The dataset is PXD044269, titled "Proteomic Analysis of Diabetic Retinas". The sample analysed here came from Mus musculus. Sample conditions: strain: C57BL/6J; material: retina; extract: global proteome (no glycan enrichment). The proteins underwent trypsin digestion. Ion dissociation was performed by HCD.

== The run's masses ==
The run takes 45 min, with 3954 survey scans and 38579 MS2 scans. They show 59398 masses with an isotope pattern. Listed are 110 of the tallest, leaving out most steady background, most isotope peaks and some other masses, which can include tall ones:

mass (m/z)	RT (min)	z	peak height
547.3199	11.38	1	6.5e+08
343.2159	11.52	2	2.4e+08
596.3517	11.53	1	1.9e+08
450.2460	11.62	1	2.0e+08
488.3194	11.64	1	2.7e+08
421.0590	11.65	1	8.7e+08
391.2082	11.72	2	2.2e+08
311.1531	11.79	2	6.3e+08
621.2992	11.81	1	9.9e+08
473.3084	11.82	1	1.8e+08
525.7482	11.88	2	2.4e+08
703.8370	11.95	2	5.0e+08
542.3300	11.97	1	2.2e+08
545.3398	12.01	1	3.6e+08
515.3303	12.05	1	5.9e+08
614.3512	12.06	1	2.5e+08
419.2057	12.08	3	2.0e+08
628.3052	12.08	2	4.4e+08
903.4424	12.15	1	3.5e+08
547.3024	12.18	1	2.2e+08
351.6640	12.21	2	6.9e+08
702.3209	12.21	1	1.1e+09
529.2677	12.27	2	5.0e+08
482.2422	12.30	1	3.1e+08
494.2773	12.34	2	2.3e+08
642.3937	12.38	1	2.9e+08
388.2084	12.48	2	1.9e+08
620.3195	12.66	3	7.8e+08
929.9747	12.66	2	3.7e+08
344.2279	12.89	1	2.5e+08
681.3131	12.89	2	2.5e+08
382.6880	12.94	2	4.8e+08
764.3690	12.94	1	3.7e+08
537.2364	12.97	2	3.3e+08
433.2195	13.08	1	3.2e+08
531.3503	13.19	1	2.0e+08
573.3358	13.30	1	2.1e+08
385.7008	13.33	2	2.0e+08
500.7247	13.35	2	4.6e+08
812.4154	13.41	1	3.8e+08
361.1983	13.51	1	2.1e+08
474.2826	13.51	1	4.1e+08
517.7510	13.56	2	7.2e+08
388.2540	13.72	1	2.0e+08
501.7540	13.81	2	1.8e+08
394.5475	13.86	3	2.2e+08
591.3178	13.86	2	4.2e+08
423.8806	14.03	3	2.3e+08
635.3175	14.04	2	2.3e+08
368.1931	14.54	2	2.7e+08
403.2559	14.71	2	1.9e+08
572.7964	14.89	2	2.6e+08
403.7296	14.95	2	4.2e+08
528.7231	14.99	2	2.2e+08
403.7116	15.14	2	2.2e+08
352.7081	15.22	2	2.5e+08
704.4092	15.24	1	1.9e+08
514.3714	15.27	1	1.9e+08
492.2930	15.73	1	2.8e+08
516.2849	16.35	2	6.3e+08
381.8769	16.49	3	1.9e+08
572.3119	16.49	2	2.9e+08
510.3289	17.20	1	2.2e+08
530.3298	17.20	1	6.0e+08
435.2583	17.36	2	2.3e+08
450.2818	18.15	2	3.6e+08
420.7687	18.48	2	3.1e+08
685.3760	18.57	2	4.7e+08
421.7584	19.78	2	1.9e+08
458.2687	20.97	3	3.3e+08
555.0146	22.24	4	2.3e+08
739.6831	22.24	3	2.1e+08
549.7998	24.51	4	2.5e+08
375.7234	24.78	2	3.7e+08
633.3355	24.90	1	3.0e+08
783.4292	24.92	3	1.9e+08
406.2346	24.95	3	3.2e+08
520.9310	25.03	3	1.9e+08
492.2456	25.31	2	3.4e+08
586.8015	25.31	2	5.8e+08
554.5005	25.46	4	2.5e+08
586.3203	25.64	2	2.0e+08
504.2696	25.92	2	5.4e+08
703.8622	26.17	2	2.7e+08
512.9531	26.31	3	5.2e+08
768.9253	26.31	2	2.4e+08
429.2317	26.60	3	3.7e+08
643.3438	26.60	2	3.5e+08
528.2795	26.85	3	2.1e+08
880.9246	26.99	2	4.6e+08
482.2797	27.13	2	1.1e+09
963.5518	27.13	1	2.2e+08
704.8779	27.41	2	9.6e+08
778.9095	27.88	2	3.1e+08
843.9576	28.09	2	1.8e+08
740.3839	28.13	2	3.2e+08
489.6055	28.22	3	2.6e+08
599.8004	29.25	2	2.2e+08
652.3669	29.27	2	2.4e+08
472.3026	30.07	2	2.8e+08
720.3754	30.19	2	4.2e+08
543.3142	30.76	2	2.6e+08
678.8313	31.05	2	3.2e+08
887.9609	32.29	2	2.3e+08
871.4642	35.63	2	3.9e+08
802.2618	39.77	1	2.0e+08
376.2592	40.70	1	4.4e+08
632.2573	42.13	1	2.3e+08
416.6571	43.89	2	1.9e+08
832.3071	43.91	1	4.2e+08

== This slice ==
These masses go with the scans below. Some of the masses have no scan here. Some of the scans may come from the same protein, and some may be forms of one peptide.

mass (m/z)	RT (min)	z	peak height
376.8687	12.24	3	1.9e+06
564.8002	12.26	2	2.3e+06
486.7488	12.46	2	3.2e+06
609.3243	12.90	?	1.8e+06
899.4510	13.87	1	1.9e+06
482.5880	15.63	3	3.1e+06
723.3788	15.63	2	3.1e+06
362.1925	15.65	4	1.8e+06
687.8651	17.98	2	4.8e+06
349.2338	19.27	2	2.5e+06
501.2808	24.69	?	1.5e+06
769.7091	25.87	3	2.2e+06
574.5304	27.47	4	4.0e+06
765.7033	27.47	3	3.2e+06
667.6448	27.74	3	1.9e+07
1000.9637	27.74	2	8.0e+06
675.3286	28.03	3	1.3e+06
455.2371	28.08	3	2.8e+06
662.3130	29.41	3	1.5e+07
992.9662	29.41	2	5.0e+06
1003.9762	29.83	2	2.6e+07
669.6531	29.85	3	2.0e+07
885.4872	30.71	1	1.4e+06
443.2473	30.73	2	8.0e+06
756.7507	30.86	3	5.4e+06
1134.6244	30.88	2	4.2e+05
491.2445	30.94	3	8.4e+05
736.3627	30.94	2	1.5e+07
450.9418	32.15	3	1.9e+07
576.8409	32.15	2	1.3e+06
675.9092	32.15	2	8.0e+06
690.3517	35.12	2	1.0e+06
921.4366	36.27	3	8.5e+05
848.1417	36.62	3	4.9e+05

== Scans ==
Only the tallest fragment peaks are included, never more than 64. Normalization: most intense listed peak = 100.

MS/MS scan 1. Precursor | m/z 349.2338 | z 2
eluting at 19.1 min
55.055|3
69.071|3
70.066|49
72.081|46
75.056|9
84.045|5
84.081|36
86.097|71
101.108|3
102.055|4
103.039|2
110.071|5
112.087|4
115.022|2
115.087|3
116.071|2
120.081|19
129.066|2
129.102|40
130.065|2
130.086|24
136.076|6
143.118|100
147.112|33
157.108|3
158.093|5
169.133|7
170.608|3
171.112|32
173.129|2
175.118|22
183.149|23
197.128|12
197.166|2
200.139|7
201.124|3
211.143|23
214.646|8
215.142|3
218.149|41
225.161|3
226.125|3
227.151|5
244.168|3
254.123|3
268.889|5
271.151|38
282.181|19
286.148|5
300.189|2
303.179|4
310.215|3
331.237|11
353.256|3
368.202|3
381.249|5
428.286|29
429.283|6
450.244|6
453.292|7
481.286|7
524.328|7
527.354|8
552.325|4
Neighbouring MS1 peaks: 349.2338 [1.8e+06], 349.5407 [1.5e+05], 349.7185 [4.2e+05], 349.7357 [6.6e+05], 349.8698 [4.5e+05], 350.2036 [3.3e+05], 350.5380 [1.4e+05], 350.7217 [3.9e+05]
Sequence: GIVPLAK (80%)
From: Protein disulfide-isomerase A3 (Pdia3, P27773), if the peptide is right
Peak labels: 147.112 = y1; 218.149 = y2; 331.237 = y3; 428.286 = y4; 214.646 = y4²⁺; 527.354 = y5; 171.112 = b2; 129.102 = y1-H2O; 130.086 = y1-NH3; 200.139 = y2-H2O; 201.124 = y2-NH3; 143.118 = a2; 169.133 = int(VP-CO); 183.149 = int(PL-CO); 197.128 = int(VP); 211.143 = int(PL); 282.181 = int(PLA); 381.249 = int(VPLA); 70.066 = Imm-P; 72.081 = Imm-V; 84.081 = Imm-K-NH3; 86.097 = Imm-L/I; 101.108 = Imm-K

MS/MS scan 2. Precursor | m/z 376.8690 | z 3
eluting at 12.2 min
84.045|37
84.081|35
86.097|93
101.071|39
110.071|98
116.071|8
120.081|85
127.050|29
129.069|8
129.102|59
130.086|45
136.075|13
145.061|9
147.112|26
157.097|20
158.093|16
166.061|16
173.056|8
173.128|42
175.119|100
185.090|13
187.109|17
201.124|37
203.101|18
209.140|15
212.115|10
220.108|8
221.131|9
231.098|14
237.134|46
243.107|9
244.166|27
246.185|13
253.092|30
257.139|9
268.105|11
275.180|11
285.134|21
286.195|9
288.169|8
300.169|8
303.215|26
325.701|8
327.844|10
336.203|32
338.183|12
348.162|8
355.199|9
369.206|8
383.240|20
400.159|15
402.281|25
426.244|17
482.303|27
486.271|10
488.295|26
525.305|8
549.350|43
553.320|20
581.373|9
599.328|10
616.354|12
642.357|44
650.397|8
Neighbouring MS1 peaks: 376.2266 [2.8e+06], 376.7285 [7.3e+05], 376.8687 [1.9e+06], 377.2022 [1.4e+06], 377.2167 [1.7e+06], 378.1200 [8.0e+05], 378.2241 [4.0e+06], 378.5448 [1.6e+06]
Sequence: FHDLQGQKR (99%)
From: Retinol dehydrogenase 12 (Rdh12, Q8BYK4)
Peak labels: 175.119 = y1; 303.215 = y2; 488.295 = y4; 616.354 = y5; 327.844 = y8³⁺; 285.134 = b2; 400.159 = b3; 158.093 = y1-NH3; 599.328 = y5-NH3; 300.169 = y5-NH3²⁺; 257.139 = a2; 84.045 = Imm-Q-NH3; 84.081 = Imm-K-NH3; 86.097 = Imm-L/I; 101.071 = Imm-Q; 110.071 = Imm-H; 120.081 = Imm-F

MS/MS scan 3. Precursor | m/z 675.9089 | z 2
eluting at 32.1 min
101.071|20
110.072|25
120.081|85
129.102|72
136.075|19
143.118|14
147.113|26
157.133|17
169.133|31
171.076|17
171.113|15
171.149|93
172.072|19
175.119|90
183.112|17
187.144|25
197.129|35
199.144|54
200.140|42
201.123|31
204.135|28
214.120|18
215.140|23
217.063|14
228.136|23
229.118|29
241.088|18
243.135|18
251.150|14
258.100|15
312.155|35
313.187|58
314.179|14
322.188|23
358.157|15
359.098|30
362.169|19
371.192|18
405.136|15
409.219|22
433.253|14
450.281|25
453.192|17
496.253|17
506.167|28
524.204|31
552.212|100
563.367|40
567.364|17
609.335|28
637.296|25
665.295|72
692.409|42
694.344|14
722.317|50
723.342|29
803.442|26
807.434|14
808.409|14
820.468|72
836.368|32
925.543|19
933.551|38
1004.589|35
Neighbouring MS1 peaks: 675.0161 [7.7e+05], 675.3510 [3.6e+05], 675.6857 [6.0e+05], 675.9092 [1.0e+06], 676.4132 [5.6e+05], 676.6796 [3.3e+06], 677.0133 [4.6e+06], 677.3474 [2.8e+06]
Sequence: VVNLSSIAHLIGK (99%)
From: Retinol dehydrogenase 12 (Rdh12, Q8BYK4)
Peak labels: 147.113 = y1; 204.135 = y2; 567.364 = y5; 925.543 = y9; 199.144 = b2; 313.187 = b3; 129.102 = y1-H2O; 171.149 = a2; 110.072 = Imm-H

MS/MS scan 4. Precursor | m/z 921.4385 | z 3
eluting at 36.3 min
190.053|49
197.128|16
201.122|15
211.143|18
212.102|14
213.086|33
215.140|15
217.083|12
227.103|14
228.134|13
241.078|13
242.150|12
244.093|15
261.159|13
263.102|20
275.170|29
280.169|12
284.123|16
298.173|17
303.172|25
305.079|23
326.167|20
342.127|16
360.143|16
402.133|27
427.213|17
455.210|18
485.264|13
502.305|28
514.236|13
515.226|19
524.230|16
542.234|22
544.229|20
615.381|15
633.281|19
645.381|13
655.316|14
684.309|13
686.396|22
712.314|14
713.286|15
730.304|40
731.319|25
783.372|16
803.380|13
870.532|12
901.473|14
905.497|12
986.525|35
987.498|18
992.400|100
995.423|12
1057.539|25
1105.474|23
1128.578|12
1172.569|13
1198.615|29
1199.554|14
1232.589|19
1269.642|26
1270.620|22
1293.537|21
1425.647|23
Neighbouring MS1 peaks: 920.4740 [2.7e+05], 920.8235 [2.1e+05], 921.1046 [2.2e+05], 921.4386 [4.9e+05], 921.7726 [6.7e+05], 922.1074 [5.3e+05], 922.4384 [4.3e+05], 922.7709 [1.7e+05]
Sequence: M[Oxidation]VMPSWFD[Dehydrated]LMGLSPDAPEDEAGIKK (25%)
From: Acyl-protein thioesterase 2 (Lypla2, Q9WTL7), if the peptide is right
Peak labels: 645.381 = y6; 986.525 = y9; 1057.539 = y10; 1172.569 = y11; 1269.642 = y12; 992.400 = b8; 1105.474 = b9; 1293.537 = b11; 360.143 = b3-H2O; 544.229 = b5-H2O; 684.309 = b6-CH4SO; 730.304 = b6-H2O; 242.150 = int(AGI); 284.123 = int(PDA); 298.173 = int(LSP); 342.127 = int(PED)

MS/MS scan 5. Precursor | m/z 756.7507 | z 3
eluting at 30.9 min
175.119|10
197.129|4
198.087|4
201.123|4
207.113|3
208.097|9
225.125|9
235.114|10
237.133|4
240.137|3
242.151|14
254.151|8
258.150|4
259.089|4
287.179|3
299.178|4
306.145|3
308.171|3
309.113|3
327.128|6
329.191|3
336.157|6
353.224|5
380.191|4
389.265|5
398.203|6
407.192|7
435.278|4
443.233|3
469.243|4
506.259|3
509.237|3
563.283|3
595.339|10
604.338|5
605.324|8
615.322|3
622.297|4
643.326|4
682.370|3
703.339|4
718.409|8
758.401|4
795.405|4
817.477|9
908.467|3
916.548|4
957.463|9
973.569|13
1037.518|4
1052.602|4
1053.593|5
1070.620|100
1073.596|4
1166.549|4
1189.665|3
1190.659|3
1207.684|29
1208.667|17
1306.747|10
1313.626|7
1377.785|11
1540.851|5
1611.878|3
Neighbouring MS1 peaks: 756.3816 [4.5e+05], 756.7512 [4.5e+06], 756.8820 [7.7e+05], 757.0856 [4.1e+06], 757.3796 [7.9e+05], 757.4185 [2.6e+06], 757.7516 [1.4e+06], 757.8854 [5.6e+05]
Sequence: LQGTGVTAYAVHPGVVLSEITR (99%)
From: Retinol dehydrogenase 12 (Rdh12, Q8BYK4)
Peak labels: 175.119 = y1; 605.324 = y5; 718.409 = y6; 817.477 = y7; 916.548 = y8; 973.569 = y9; 1070.620 = y10; 1207.684 = y11; 604.338 = y11²⁺; 1306.747 = y12; 1377.785 = y13; 1540.851 = y14; 1611.878 = y15; 242.151 = b2; 1052.602 = y10-H2O; 1053.593 = y10-NH3; 1189.665 = y11-H2O; 1190.659 = y11-NH3; 595.339 = y11-H2O²⁺; 225.125 = b2-NH3; 201.123 = int(VT); 237.133 = int(VH); 254.151 = int(PGV); 306.145 = int(AYA); 308.171 = int(AVH); 336.157 = int(TAY); 407.192 = int(TAYA)

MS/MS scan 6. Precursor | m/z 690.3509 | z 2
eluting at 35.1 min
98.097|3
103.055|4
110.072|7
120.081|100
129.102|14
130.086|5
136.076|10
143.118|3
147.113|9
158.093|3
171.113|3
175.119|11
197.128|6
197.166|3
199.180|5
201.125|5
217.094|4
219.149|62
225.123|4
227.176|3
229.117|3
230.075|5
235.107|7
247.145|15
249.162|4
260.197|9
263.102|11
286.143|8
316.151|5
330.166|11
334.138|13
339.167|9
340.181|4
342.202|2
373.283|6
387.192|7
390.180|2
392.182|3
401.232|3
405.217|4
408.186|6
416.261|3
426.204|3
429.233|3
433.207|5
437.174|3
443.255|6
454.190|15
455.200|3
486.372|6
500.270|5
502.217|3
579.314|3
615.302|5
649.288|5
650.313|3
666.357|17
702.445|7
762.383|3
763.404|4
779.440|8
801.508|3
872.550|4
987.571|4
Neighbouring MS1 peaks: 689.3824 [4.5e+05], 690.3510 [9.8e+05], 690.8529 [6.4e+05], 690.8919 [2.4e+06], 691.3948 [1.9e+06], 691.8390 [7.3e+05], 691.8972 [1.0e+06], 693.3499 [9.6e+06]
Sequence: [Glu->pyro-Glu]-ELNDFISYLQR (75%)
From: Protein disulfide-isomerase A3 (Pdia3, P27773), if the peptide is right
Peak labels: 175.119 = y1; 416.261 = y3; 666.357 = y5; 779.440 = y6; 225.123 = b2; 339.167 = b3; 454.190 = b4; 158.093 = y1-NH3; 197.128 = a2; 120.081 = Imm-F; 136.076 = Imm-Y

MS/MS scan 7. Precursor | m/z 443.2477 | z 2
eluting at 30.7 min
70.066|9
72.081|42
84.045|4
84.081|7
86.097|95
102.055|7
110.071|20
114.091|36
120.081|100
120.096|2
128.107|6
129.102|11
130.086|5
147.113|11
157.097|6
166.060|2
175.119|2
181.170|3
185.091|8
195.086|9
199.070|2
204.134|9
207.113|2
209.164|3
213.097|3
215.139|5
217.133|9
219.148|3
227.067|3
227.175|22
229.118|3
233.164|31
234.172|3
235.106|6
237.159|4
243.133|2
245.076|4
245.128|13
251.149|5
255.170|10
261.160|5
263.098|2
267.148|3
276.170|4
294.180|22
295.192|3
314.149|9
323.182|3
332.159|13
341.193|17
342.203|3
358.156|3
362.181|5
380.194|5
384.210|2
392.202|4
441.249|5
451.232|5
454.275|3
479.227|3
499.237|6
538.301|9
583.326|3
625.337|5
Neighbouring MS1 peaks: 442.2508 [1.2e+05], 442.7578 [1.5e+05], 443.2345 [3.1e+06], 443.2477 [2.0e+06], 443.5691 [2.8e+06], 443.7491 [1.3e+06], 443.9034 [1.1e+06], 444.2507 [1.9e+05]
Sequence: LFSPFFK (99%)
From: Retinol dehydrogenase 12 (Rdh12, Q8BYK4)
Peak labels: 147.113 = y1; 294.180 = y2; 441.249 = y3; 538.301 = y4; 625.337 = y5; 261.160 = b2; 129.102 = y1-H2O; 130.086 = y1-NH3; 276.170 = y2-H2O; 233.164 = a2; 157.097 = int(SP-CO); 185.091 = int(SP); 207.113 = int(FS-CO); 217.133 = int(PF-CO); 235.106 = int(FS); 245.128 = int(PF); 314.149 = int(FSP-H2O); 332.159 = int(FSP); 479.227 = int(FSPF); 70.066 = Imm-P; 84.081 = Imm-K-NH3; 86.097 = Imm-L/I; 120.081 = Imm-F

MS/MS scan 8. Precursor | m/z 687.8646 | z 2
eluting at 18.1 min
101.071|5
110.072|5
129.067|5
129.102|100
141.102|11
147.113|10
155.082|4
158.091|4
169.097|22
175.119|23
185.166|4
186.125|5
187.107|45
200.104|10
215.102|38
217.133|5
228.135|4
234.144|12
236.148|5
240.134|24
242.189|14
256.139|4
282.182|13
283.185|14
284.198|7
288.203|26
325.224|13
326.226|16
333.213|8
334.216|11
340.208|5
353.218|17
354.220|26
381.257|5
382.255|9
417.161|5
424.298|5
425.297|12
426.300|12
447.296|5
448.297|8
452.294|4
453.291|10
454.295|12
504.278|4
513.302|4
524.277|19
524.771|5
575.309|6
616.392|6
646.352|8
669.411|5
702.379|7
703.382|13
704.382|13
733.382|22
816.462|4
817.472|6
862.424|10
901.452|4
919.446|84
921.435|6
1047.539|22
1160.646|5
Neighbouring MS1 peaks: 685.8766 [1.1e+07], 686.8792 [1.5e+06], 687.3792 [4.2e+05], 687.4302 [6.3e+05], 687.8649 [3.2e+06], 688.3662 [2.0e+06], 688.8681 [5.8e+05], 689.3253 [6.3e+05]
Sequence: DVLKGESAASEIR (99%)
From: Retinol dehydrogenase 12 (Rdh12, Q8BYK4)
Peak labels: 175.119 = y1; 288.203 = y2; 504.278 = y4; 575.309 = y5; 646.352 = y6; 733.382 = y7; 862.424 = y8; 919.446 = y9; 1047.539 = y10; 524.277 = y10²⁺; 215.102 = b2; 513.302 = b5; 158.091 = y1-NH3; 187.107 = a2

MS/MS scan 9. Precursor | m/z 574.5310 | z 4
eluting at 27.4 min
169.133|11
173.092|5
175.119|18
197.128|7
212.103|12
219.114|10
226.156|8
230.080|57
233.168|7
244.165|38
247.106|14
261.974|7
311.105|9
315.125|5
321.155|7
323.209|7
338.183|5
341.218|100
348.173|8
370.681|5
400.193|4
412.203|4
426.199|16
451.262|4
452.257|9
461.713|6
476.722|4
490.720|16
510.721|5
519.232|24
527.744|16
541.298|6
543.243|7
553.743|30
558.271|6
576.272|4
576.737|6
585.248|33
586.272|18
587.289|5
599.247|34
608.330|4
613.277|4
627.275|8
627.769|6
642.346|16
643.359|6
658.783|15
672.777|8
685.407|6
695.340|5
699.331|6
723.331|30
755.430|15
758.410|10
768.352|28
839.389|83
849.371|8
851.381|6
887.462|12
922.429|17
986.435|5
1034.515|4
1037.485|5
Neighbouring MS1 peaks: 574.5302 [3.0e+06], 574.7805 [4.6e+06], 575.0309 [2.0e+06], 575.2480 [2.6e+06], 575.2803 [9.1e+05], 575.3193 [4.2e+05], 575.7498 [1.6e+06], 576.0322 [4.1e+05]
Sequence: DRQWHQEGC[Carbamidomethyl]FPVLTAEPPK (99%)
From: Beta-crystallin B1 (Crybb1, Q9WVJ5)
Peak labels: 244.165 = y2; 341.218 = y3; 541.298 = y5; 642.346 = y6; 755.430 = y7; 400.193 = b3; 586.272 = b4; 723.331 = b5; 426.199 = b6²⁺; 490.720 = b7²⁺; 519.232 = b8²⁺; 599.247 = b9²⁺; 672.777 = b10²⁺; 226.156 = y2-H2O; 323.209 = y3-H2O; 510.721 = b8-NH3²⁺; 695.340 = a5

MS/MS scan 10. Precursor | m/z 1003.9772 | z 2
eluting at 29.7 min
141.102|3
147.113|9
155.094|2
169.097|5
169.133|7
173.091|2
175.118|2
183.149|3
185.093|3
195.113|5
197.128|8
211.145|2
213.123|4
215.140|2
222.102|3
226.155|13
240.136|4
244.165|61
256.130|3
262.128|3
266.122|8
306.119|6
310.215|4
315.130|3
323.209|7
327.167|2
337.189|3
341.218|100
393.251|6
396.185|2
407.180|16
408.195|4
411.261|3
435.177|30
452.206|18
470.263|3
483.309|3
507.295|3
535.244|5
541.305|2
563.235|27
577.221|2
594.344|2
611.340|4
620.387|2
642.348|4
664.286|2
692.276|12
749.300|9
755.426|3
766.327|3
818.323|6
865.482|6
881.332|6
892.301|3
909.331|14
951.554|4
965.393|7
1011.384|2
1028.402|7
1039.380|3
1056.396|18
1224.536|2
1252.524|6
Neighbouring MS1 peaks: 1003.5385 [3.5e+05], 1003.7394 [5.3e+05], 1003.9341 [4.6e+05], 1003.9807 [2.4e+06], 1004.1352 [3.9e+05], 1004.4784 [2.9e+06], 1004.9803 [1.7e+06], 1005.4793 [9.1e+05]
Against scan 9, this peptide measures about 288.16 Da lighter. The peaks in common include scan 9's y2, y3, y5, y6 and y7. Moved by the same mass: that scan's b5 to 435.177 (b3 here).
Sequence: [Gln->pyro-Glu]-QWHQEGC[Carbamidomethyl]FPVLTAEPPK (99%)
From: Beta-crystallin B1 (Crybb1, Q9WVJ5)
Peak labels: 147.113 = y1; 244.165 = y2; 341.218 = y3; 470.263 = y4; 541.305 = y5; 642.348 = y6; 755.426 = y7; 951.554 = y9; 435.177 = b3; 563.235 = b4; 692.276 = b5; 749.300 = b6; 909.331 = b7; 1056.396 = b8; 577.221 = b9²⁺; 1252.524 = b10; 226.155 = y2-H2O; 323.209 = y3-H2O; 892.301 = b7-NH3; 1039.380 = b8-NH3; 407.180 = a3; 535.244 = a4; 664.286 = a5; 881.332 = a7; 1028.402 = a8; 169.133 = int(PV-CO); 173.091 = int(TA); 195.113 = int(PP); 197.128 = int(PV); 215.140 = int(LT); 266.122 = int(HQ); 310.215 = int(PVL); 315.130 = int(QEG); 411.261 = int(PVLT); 452.206 = int(WHQ); 611.340 = int(PVLTAE)

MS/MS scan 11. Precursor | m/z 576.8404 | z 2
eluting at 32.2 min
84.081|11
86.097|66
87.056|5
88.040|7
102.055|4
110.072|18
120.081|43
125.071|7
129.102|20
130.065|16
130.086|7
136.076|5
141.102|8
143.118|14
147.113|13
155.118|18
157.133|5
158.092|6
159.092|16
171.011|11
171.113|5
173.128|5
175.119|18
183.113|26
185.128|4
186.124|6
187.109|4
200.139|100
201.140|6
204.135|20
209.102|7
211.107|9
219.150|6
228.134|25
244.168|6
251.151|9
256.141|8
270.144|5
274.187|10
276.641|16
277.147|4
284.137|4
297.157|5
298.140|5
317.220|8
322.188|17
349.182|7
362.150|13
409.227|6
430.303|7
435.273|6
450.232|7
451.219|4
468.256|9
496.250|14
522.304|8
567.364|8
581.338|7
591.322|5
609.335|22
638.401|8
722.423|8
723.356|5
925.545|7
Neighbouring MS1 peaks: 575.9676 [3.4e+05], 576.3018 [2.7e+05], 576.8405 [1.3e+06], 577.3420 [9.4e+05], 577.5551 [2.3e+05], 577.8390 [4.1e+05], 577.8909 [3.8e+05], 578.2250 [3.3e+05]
Compared with scan 3, the neutral mass is about 198.14 Da lighter. The two peak together, so the shorter may have broken off the longer in the ion source. The peaks in common include scan 3's y1, y2, y5 and y9.
Sequence: NLSSIAHLIGK (99%)
From: Retinol dehydrogenase 12 (Rdh12, Q8BYK4)
Peak labels: 147.113 = y1; 204.135 = y2; 317.220 = y3; 430.303 = y4; 567.364 = y5; 638.401 = y6; 925.545 = y9; 228.134 = b2; 129.102 = y1-H2O; 130.086 = y1-NH3; 186.124 = y2-H2O; 187.109 = y2-NH3; 211.107 = b2-NH3; 297.157 = b3-H2O; 298.140 = b3-NH3; 87.056 = a1; 200.139 = a2; 322.188 = int(IAH); 435.273 = int(IAHL); 84.081 = Imm-K-NH3; 86.097 = Imm-L/I; 110.072 = Imm-H

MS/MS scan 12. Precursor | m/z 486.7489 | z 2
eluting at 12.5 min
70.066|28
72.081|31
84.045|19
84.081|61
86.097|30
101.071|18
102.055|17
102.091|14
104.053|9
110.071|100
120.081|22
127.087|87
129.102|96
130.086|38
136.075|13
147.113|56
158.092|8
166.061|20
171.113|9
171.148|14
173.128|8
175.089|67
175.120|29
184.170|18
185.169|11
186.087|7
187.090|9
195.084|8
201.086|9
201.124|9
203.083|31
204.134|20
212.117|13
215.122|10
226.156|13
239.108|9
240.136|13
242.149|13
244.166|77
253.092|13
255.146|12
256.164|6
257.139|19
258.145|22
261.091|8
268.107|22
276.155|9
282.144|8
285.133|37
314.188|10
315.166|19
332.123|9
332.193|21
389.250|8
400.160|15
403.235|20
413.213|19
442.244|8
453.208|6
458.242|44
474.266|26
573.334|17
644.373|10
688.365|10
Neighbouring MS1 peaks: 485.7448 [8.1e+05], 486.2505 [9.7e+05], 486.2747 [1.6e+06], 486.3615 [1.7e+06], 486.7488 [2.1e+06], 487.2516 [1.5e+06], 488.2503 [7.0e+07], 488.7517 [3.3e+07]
Relative to scan 2, this peptide measures about 156.10 Da lighter. The peaks in common include scan 2's b2 and b3. Moved by the same mass: that scan's y2 to 147.113 (y1 here), y4 to 332.193 (y3 here).
Sequence: FHDLQGQK (99%)
From: Retinol dehydrogenase 12 (Rdh12, Q8BYK4)
Peak labels: 147.113 = y1; 332.193 = y3; 573.334 = y5; 688.365 = y6; 413.213 = y7²⁺; 285.133 = b2; 400.160 = b3; 129.102 = y1-H2O; 130.086 = y1-NH3; 258.145 = y2-NH3; 315.166 = y3-NH3; 257.139 = a2; 84.045 = Imm-Q-NH3; 84.081 = Imm-K-NH3; 86.097 = Imm-L/I; 101.071 = Imm-Q; 110.071 = Imm-H; 120.081 = Imm-F

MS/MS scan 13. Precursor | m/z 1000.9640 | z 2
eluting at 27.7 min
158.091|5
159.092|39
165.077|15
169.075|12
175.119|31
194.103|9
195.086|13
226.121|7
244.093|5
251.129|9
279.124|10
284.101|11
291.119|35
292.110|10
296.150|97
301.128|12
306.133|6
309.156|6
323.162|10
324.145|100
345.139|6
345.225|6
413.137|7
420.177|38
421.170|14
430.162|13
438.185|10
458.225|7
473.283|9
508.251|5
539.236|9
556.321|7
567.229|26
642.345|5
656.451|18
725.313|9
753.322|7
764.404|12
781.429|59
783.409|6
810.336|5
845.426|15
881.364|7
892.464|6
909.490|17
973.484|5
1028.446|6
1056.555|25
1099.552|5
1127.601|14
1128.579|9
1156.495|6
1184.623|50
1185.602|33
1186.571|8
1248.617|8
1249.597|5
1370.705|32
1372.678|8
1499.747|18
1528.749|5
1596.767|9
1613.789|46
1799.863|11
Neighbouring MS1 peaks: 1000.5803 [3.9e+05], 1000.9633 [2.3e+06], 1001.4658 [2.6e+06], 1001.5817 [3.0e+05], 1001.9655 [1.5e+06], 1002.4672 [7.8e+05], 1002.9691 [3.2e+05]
Sequence: HWNEWGAFQPQM[Oxidation]QAVR (99%)
From: Beta-crystallin B1 (Crybb1, Q9WVJ5)
Peak labels: 175.119 = y1; 345.225 = y3; 473.283 = y4; 845.426 = y7; 973.484 = y8; 1248.617 = y11; 324.145 = b2; 438.185 = b3; 567.229 = b4; 753.322 = b5; 810.336 = b6; 881.364 = b7; 1028.446 = b8; 1156.495 = b9; 158.091 = y1-NH3; 556.321 = y5-CH4SO; 781.429 = y7-CH4SO; 909.490 = y8-CH4SO; 1056.555 = y9-CH4SO; 1127.601 = y10-CH4SO; 1184.623 = y11-CH4SO; 1613.789 = y14-CH4SO; 1799.863 = y15-CH4SO; 306.133 = b2-H2O; 420.177 = b3-H2O; 421.170 = b3-NH3; 296.150 = a2; 539.236 = a4; 725.313 = a5; 244.093 = int(NE); 301.128 = int(WN); 159.092 = Imm-W

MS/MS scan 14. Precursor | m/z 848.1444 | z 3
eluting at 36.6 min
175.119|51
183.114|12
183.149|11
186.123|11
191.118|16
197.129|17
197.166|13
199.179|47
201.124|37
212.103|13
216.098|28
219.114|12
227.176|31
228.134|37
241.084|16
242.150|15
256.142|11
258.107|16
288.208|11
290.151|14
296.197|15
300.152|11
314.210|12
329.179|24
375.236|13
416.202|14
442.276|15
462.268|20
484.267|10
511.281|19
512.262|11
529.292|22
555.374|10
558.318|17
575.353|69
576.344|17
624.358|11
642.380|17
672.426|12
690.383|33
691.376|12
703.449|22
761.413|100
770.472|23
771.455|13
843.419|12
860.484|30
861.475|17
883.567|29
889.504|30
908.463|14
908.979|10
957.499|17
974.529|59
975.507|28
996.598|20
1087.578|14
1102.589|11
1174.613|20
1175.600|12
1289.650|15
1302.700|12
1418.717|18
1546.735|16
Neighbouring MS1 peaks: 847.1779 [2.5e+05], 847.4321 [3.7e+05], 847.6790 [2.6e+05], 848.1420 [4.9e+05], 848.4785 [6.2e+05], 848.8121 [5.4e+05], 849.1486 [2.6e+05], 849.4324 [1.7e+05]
Sequence: KIISLSQLLQEDSLNVADLSSLR (99%)
From: Proteasome activator complex subunit 2 (Psme2, P97372)
Peak labels: 175.119 = y1; 288.208 = y2; 375.236 = y3; 462.268 = y4; 575.353 = y5; 690.383 = y6; 761.413 = y7; 860.484 = y8; 974.529 = y9; 1289.650 = y12; 1418.717 = y13; 770.472 = b7; 883.567 = b8; 442.276 = b8²⁺; 558.318 = y5-NH3; 957.499 = y9-NH3; 296.197 = int(IIS-H2O); 314.210 = int(IIS)

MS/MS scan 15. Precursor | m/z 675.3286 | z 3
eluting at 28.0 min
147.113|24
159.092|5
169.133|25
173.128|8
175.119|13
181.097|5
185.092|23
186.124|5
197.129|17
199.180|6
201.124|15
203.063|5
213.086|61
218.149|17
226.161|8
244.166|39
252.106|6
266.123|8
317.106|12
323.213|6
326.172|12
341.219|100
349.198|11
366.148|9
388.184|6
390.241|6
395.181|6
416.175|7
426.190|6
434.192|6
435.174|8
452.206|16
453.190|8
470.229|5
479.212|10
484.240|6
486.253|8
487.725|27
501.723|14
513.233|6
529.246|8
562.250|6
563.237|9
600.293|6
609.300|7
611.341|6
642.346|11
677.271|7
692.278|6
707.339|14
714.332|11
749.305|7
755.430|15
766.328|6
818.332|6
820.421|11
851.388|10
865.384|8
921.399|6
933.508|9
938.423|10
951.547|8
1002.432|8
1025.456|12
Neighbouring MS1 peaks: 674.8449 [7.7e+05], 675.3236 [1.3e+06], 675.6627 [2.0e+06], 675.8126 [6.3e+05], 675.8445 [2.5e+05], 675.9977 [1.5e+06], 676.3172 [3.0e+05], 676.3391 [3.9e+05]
Compared with scan 10, this peptide measures about 17.02 Da heavier. Shared peaks include that scan's y1, y2, y3, y6, y7 and y9. Shifted by that mass: that scan's b3 to 452.206, b6 to 766.328.
Sequence: QWHQEGC[Carbamidomethyl]FPVLTAEPPK (99%)
From: Beta-crystallin B1 (Crybb1, Q9WVJ5)
Peak labels: 147.113 = y1; 244.166 = y2; 341.219 = y3; 642.346 = y6; 755.430 = y7; 951.547 = y9; 452.206 = b3; 766.328 = b6; 434.192 = b3-H2O; 435.174 = b3-NH3; 562.250 = b4-H2O; 563.237 = b4-NH3; 692.278 = b5-NH3; 749.305 = b6-NH3; 611.341 = int(PVLTAE); 159.092 = Imm-W

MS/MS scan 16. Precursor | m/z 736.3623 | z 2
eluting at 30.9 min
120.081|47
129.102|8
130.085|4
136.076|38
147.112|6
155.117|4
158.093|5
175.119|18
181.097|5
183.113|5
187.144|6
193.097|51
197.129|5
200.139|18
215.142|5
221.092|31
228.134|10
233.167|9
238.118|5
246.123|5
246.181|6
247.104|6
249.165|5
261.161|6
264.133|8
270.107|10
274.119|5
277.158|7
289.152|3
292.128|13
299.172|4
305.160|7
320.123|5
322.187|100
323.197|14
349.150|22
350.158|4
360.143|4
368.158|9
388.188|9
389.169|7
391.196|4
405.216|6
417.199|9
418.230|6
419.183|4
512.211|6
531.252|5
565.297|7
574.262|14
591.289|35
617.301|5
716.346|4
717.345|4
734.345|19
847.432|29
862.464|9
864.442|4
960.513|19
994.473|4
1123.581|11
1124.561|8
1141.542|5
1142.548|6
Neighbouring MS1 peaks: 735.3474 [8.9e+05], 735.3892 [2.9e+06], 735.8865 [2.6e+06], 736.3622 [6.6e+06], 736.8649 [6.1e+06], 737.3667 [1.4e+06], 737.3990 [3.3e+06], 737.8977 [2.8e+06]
Sequence: GYQYLLE[Methyl]PGDFR (90%)
From: Beta-crystallin B1 (Crybb1, Q9WVJ5)
Peak labels: 175.119 = y1; 322.187 = y2; 591.289 = y5; 734.345 = y6; 847.432 = y7; 960.513 = y8; 1123.581 = y9; 221.092 = b2; 349.150 = b3; 512.211 = b4; 158.093 = y1-NH3; 305.160 = y2-NH3; 574.262 = y5-NH3; 193.097 = a2; 264.133 = int(YQ-CO); 270.107 = int(PGD); 292.128 = int(YQ); 320.123 = int(GDF); 405.216 = int(QYL); 120.081 = Imm-F; 136.076 = Imm-Y

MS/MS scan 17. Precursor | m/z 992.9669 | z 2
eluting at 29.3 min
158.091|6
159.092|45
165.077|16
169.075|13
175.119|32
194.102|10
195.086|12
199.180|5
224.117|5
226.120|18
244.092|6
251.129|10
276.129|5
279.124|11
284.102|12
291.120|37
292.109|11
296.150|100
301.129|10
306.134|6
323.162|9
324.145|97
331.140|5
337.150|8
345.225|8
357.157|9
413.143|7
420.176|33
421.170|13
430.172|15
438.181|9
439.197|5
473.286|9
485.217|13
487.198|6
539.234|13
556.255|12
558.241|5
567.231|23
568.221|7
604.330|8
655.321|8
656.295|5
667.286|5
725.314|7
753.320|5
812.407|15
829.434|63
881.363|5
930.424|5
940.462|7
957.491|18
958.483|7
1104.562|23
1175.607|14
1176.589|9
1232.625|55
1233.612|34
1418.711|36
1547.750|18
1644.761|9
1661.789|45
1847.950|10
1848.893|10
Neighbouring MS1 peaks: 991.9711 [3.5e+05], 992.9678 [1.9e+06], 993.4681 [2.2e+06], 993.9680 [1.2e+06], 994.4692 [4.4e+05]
Relative to scan 13, this peptide measures about 15.99 Da lighter. Shared peaks include scan 13's b2, b3, b4, b5, b7, y1, y3 and y4. Moved by the same mass: scan 13's y7 to 829.434, y8 to 957.491, y11 to 1232.625.
Sequence: HWNEWGAFQPQMQAVR (99%)
From: Beta-crystallin B1 (Crybb1, Q9WVJ5)
Peak labels: 175.119 = y1; 345.225 = y3; 473.286 = y4; 604.330 = y5; 829.434 = y7; 957.491 = y8; 1104.562 = y9; 1175.607 = y10; 1232.625 = y11; 1418.711 = y12; 1547.750 = y13; 1661.789 = y14; 324.145 = b2; 438.181 = b3; 567.231 = b4; 753.320 = b5; 881.363 = b7; 158.091 = y1-NH3; 812.407 = y7-NH3; 940.462 = y8-NH3; 1644.761 = y14-NH3; 306.134 = b2-H2O; 420.176 = b3-H2O; 296.150 = a2; 539.234 = a4; 725.314 = a5; 226.120 = int(QP); 244.092 = int(NE); 301.129 = int(WN); 357.157 = int(PQM); 430.172 = int(WNE); 485.217 = int(QPQM); 487.198 = int(NEWG); 556.255 = int(PQMQA); 655.321 = int(PQMQAV); 159.092 = Imm-W

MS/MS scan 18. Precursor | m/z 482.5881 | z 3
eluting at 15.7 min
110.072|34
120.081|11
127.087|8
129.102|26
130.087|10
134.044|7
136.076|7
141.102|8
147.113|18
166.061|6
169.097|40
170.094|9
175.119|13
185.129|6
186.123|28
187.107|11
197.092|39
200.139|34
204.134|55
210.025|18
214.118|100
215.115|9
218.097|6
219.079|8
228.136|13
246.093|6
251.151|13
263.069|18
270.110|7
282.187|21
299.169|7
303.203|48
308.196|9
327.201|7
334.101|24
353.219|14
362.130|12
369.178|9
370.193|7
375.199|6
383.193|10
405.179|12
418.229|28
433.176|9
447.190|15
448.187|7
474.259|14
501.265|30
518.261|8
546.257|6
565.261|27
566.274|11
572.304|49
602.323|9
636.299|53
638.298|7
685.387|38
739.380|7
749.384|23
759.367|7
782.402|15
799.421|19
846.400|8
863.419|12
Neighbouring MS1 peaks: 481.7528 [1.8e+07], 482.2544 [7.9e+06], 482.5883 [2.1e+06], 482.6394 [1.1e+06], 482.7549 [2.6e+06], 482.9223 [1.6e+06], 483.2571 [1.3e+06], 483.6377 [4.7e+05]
Sequence: LHDVELHQVAER (90%)
From: Guanine nucleotide-binding protein subunit beta-5 (Gnb5, P62881)
Peak labels: 175.119 = y1; 375.199 = y3; 474.259 = y4; 602.323 = y5; 739.380 = y6; 370.193 = y6²⁺; 251.151 = b2; 418.229 = y7-NH3²⁺; 110.072 = Imm-H
Likely also present: VNLAM[Oxidation]DVGK, 2+, precursor 481.75. Ions: 147.113 = y1; 204.134 = y2; 214.118 = b2; 303.203 = y3; 327.201 = b3; 565.261 = y5; 636.299 = y6; 749.384 = y7; 759.367 = b7

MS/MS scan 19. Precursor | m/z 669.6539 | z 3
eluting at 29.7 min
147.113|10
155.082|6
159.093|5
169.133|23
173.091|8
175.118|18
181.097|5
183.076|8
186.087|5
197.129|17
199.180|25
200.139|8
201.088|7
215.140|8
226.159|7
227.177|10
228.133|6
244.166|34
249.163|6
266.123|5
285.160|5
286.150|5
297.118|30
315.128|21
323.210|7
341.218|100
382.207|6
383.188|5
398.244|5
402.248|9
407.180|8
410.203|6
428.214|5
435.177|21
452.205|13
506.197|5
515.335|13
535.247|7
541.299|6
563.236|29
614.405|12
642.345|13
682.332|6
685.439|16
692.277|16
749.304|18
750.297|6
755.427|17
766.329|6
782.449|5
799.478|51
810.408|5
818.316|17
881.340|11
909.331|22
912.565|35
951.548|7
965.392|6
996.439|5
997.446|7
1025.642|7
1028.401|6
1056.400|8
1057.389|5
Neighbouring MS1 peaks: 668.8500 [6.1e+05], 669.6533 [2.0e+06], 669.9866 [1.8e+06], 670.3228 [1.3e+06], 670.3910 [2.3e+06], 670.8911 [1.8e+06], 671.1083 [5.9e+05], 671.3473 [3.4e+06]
The same neutral mass as scan 10, at another charge and at about the same time. Shared peaks include that scan's b8, y1, y2, y3, y5, y6, y7 and y9.
Sequence: [Gln->pyro-Glu]-QWHQEGC[Carbamidomethyl]FPVLTAEPPK (99%)
From: Beta-crystallin B1 (Crybb1, Q9WVJ5)
Peak labels: 147.113 = y1; 244.166 = y2; 341.218 = y3; 541.299 = y5; 642.345 = y6; 755.427 = y7; 951.548 = y9; 435.177 = b3; 563.236 = b4; 692.277 = b5; 749.304 = b6; 909.331 = b7; 1056.400 = b8; 323.210 = y3-H2O; 407.180 = a3; 881.340 = a7; 1028.401 = a8; 452.205 = int(WHQ); 159.093 = Imm-W
Likely also present: EANLLNAVIVQR, 2+, precursor 670.39. Ions: 175.118 = y1; 201.088 = b2; 315.128 = b3; 402.248 = y3; 428.214 = b4; 685.439 = y6; 799.478 = y7; 912.565 = y8; 1025.642 = y9

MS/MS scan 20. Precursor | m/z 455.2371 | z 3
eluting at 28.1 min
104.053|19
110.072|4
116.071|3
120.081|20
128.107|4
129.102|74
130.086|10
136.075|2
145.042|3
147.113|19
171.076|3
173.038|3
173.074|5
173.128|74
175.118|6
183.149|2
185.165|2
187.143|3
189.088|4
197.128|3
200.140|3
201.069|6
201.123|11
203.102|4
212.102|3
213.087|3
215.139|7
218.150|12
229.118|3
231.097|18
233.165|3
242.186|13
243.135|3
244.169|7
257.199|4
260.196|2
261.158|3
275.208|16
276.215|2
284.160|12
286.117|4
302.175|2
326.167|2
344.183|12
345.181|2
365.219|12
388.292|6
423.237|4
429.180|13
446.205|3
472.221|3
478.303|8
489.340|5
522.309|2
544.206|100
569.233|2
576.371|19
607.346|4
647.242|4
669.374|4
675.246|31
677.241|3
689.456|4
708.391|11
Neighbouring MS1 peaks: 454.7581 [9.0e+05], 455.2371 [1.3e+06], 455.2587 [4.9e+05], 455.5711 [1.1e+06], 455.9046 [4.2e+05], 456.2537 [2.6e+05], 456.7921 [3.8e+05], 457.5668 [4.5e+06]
Sequence: M[Oxidation]ALD[Dehydrated]DMISTLKK (50%); M[Oxidation]ALDD[Dehydrated]MISTLKK (15%)
From: T-complex protein 1 subunit gamma (Cct3, P80318), if the peptide is right
Peak labels (top candidate): 147.113 = y1; 275.208 = y2; 388.292 = y3; 489.340 = y4; 576.371 = y5; 689.456 = y6; 429.180 = b4; 544.206 = b5; 675.246 = b6; 129.102 = y1-H2O; 130.086 = y1-NH3; 257.199 = y2-H2O; 201.069 = b2-H2O; 104.053 = Imm-M

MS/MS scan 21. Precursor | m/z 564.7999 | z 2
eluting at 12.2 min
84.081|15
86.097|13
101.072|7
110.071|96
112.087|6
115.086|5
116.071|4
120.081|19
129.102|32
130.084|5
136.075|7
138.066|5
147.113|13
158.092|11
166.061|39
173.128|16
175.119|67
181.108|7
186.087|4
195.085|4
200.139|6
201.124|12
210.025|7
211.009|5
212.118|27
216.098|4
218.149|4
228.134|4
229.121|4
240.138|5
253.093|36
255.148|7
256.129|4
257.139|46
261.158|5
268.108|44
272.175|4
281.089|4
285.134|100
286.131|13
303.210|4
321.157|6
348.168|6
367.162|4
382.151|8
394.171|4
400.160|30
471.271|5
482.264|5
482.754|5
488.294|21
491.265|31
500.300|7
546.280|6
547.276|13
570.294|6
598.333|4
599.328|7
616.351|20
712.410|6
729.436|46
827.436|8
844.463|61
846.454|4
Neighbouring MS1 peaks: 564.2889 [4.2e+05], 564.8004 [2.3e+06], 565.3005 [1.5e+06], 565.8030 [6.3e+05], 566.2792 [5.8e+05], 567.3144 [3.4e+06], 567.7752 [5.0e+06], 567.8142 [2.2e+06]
The same neutral mass as scan 2, in a different charge state and at about the same time. Recurring here: that scan's b2, b3, y1, y2, y4 and y5.
Sequence: FHDLQGQKR (99%)
From: Retinol dehydrogenase 12 (Rdh12, Q8BYK4)
Peak labels: 175.119 = y1; 303.210 = y2; 488.294 = y4; 616.351 = y5; 729.436 = y6; 844.463 = y7; 491.265 = y8²⁺; 285.134 = b2; 400.160 = b3; 321.157 = b5²⁺; 158.092 = y1-NH3; 471.271 = y4-NH3; 599.328 = y5-NH3; 712.410 = y6-NH3; 827.436 = y7-NH3; 482.264 = y8-H2O²⁺; 482.754 = y8-NH3²⁺; 382.151 = b3-H2O; 257.139 = a2; 186.087 = int(QG); 253.093 = int(HD); 84.081 = Imm-K-NH3; 86.097 = Imm-L/I; 101.072 = Imm-Q; 110.071 = Imm-H; 112.087 = Imm-R-NH3; 120.081 = Imm-F

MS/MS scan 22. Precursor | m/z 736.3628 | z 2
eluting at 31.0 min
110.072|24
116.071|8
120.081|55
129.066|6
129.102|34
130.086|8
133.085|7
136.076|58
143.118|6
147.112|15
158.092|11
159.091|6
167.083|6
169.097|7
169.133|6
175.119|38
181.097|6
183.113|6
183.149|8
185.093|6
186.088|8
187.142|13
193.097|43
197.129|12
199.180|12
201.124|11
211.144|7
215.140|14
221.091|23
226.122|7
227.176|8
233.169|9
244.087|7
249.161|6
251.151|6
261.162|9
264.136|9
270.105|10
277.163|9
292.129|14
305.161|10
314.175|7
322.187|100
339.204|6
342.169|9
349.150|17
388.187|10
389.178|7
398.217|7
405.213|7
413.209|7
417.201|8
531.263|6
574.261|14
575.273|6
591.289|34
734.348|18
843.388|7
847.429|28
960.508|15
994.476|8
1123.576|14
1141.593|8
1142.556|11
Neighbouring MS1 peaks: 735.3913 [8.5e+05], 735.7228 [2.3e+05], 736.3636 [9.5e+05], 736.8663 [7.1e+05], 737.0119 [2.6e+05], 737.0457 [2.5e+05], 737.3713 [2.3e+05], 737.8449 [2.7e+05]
The same precursor as scan 16 and at about the same time. Shared peaks include that scan's b3, y1, y2, y5, y6, y7, y8 and y9.
Sequence: GYQYLLE[Methyl]PGDFR (90%)
From: Beta-crystallin B1 (Crybb1, Q9WVJ5)
Peak labels: 175.119 = y1; 322.187 = y2; 591.289 = y5; 734.348 = y6; 847.429 = y7; 960.508 = y8; 1123.576 = y9; 221.091 = b2; 349.150 = b3; 158.092 = y1-NH3; 305.161 = y2-NH3; 574.261 = y5-NH3; 193.097 = a2; 199.180 = int(LL-CO); 227.176 = int(LL); 264.136 = int(YQ-CO); 292.129 = int(YQ); 405.213 = int(QYL); 120.081 = Imm-F; 136.076 = Imm-Y

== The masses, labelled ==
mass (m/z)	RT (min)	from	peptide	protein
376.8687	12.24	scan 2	FHDLQGQKR	Rdh12
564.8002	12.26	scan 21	FHDLQGQKR	Rdh12
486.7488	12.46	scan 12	FHDLQGQK	Rdh12
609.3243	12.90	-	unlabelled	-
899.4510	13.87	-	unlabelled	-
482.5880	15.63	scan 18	LHDVELHQVAER	Gnb5
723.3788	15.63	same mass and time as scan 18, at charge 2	LHDVELHQVAER	Gnb5
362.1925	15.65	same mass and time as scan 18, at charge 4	LHDVELHQVAER	Gnb5
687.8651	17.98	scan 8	DVLKGESAASEIR	Rdh12
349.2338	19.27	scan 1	GIVPLAK (uncertain)	Pdia3, if the peptide is right
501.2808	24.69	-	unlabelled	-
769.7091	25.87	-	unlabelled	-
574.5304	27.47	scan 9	DRQWHQEGC[Carbamidomethyl]FPVLTAEPPK	Crybb1
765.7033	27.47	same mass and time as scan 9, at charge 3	DRQWHQEGC[Carbamidomethyl]FPVLTAEPPK	Crybb1
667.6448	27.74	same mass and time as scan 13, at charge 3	HWNEWGAFQPQM[Oxidation]QAVR	Crybb1
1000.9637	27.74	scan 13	HWNEWGAFQPQM[Oxidation]QAVR	Crybb1
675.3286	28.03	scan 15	QWHQEGC[Carbamidomethyl]FPVLTAEPPK	Crybb1
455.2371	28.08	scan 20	M[Oxidation]ALD[Dehydrated]DMISTLKK (uncertain)	Cct3, if the peptide is right
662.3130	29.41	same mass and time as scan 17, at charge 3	HWNEWGAFQPQMQAVR	Crybb1
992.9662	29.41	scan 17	HWNEWGAFQPQMQAVR	Crybb1
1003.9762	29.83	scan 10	[Gln->pyro-Glu]-QWHQEGC[Carbamidomethyl]FPVLTAEPPK	Crybb1
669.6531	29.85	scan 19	[Gln->pyro-Glu]-QWHQEGC[Carbamidomethyl]FPVLTAEPPK	Crybb1
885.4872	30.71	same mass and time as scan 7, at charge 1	LFSPFFK	Rdh12
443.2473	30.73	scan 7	LFSPFFK	Rdh12
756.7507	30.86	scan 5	LQGTGVTAYAVHPGVVLSEITR	Rdh12
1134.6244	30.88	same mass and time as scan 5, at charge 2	LQGTGVTAYAVHPGVVLSEITR	Rdh12
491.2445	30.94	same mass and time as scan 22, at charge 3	GYQYLLE[Methyl]PGDFR	Crybb1
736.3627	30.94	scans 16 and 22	GYQYLLE[Methyl]PGDFR	Crybb1
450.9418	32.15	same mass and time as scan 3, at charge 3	VVNLSSIAHLIGK	Rdh12
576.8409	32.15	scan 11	NLSSIAHLIGK	Rdh12
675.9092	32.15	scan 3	VVNLSSIAHLIGK	Rdh12
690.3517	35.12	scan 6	[Glu->pyro-Glu]-ELNDFISYLQR (uncertain)	Pdia3, if the peptide is right
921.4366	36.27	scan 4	M[Oxidation]VMPSWFD[Dehydrated]LMGLSPDAPEDEAGIKK (only a guess)	Lypla2, if the peptide is right
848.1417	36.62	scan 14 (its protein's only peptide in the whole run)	KIISLSQLLQEDSLNVADLSSLR	Psme2 (rests on one peptide)

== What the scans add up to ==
- Scans 2, 3, 5, 7, 8, 11, 12 and 21: 7 peptides of Retinol dehydrogenase 12 (Rdh12, Q8BYK4). These scans cover residues 72-84, 170-182, 185-193, 218-239 and 250-256 of its 316 residues.
- Scans 9, 10, 13, 15, 16, 17, 19 and 22: 4 peptides of Beta-crystallin B1 (Crybb1, Q9WVJ5). These scans cover residues 201-228 and 232-250 of its 250 residues.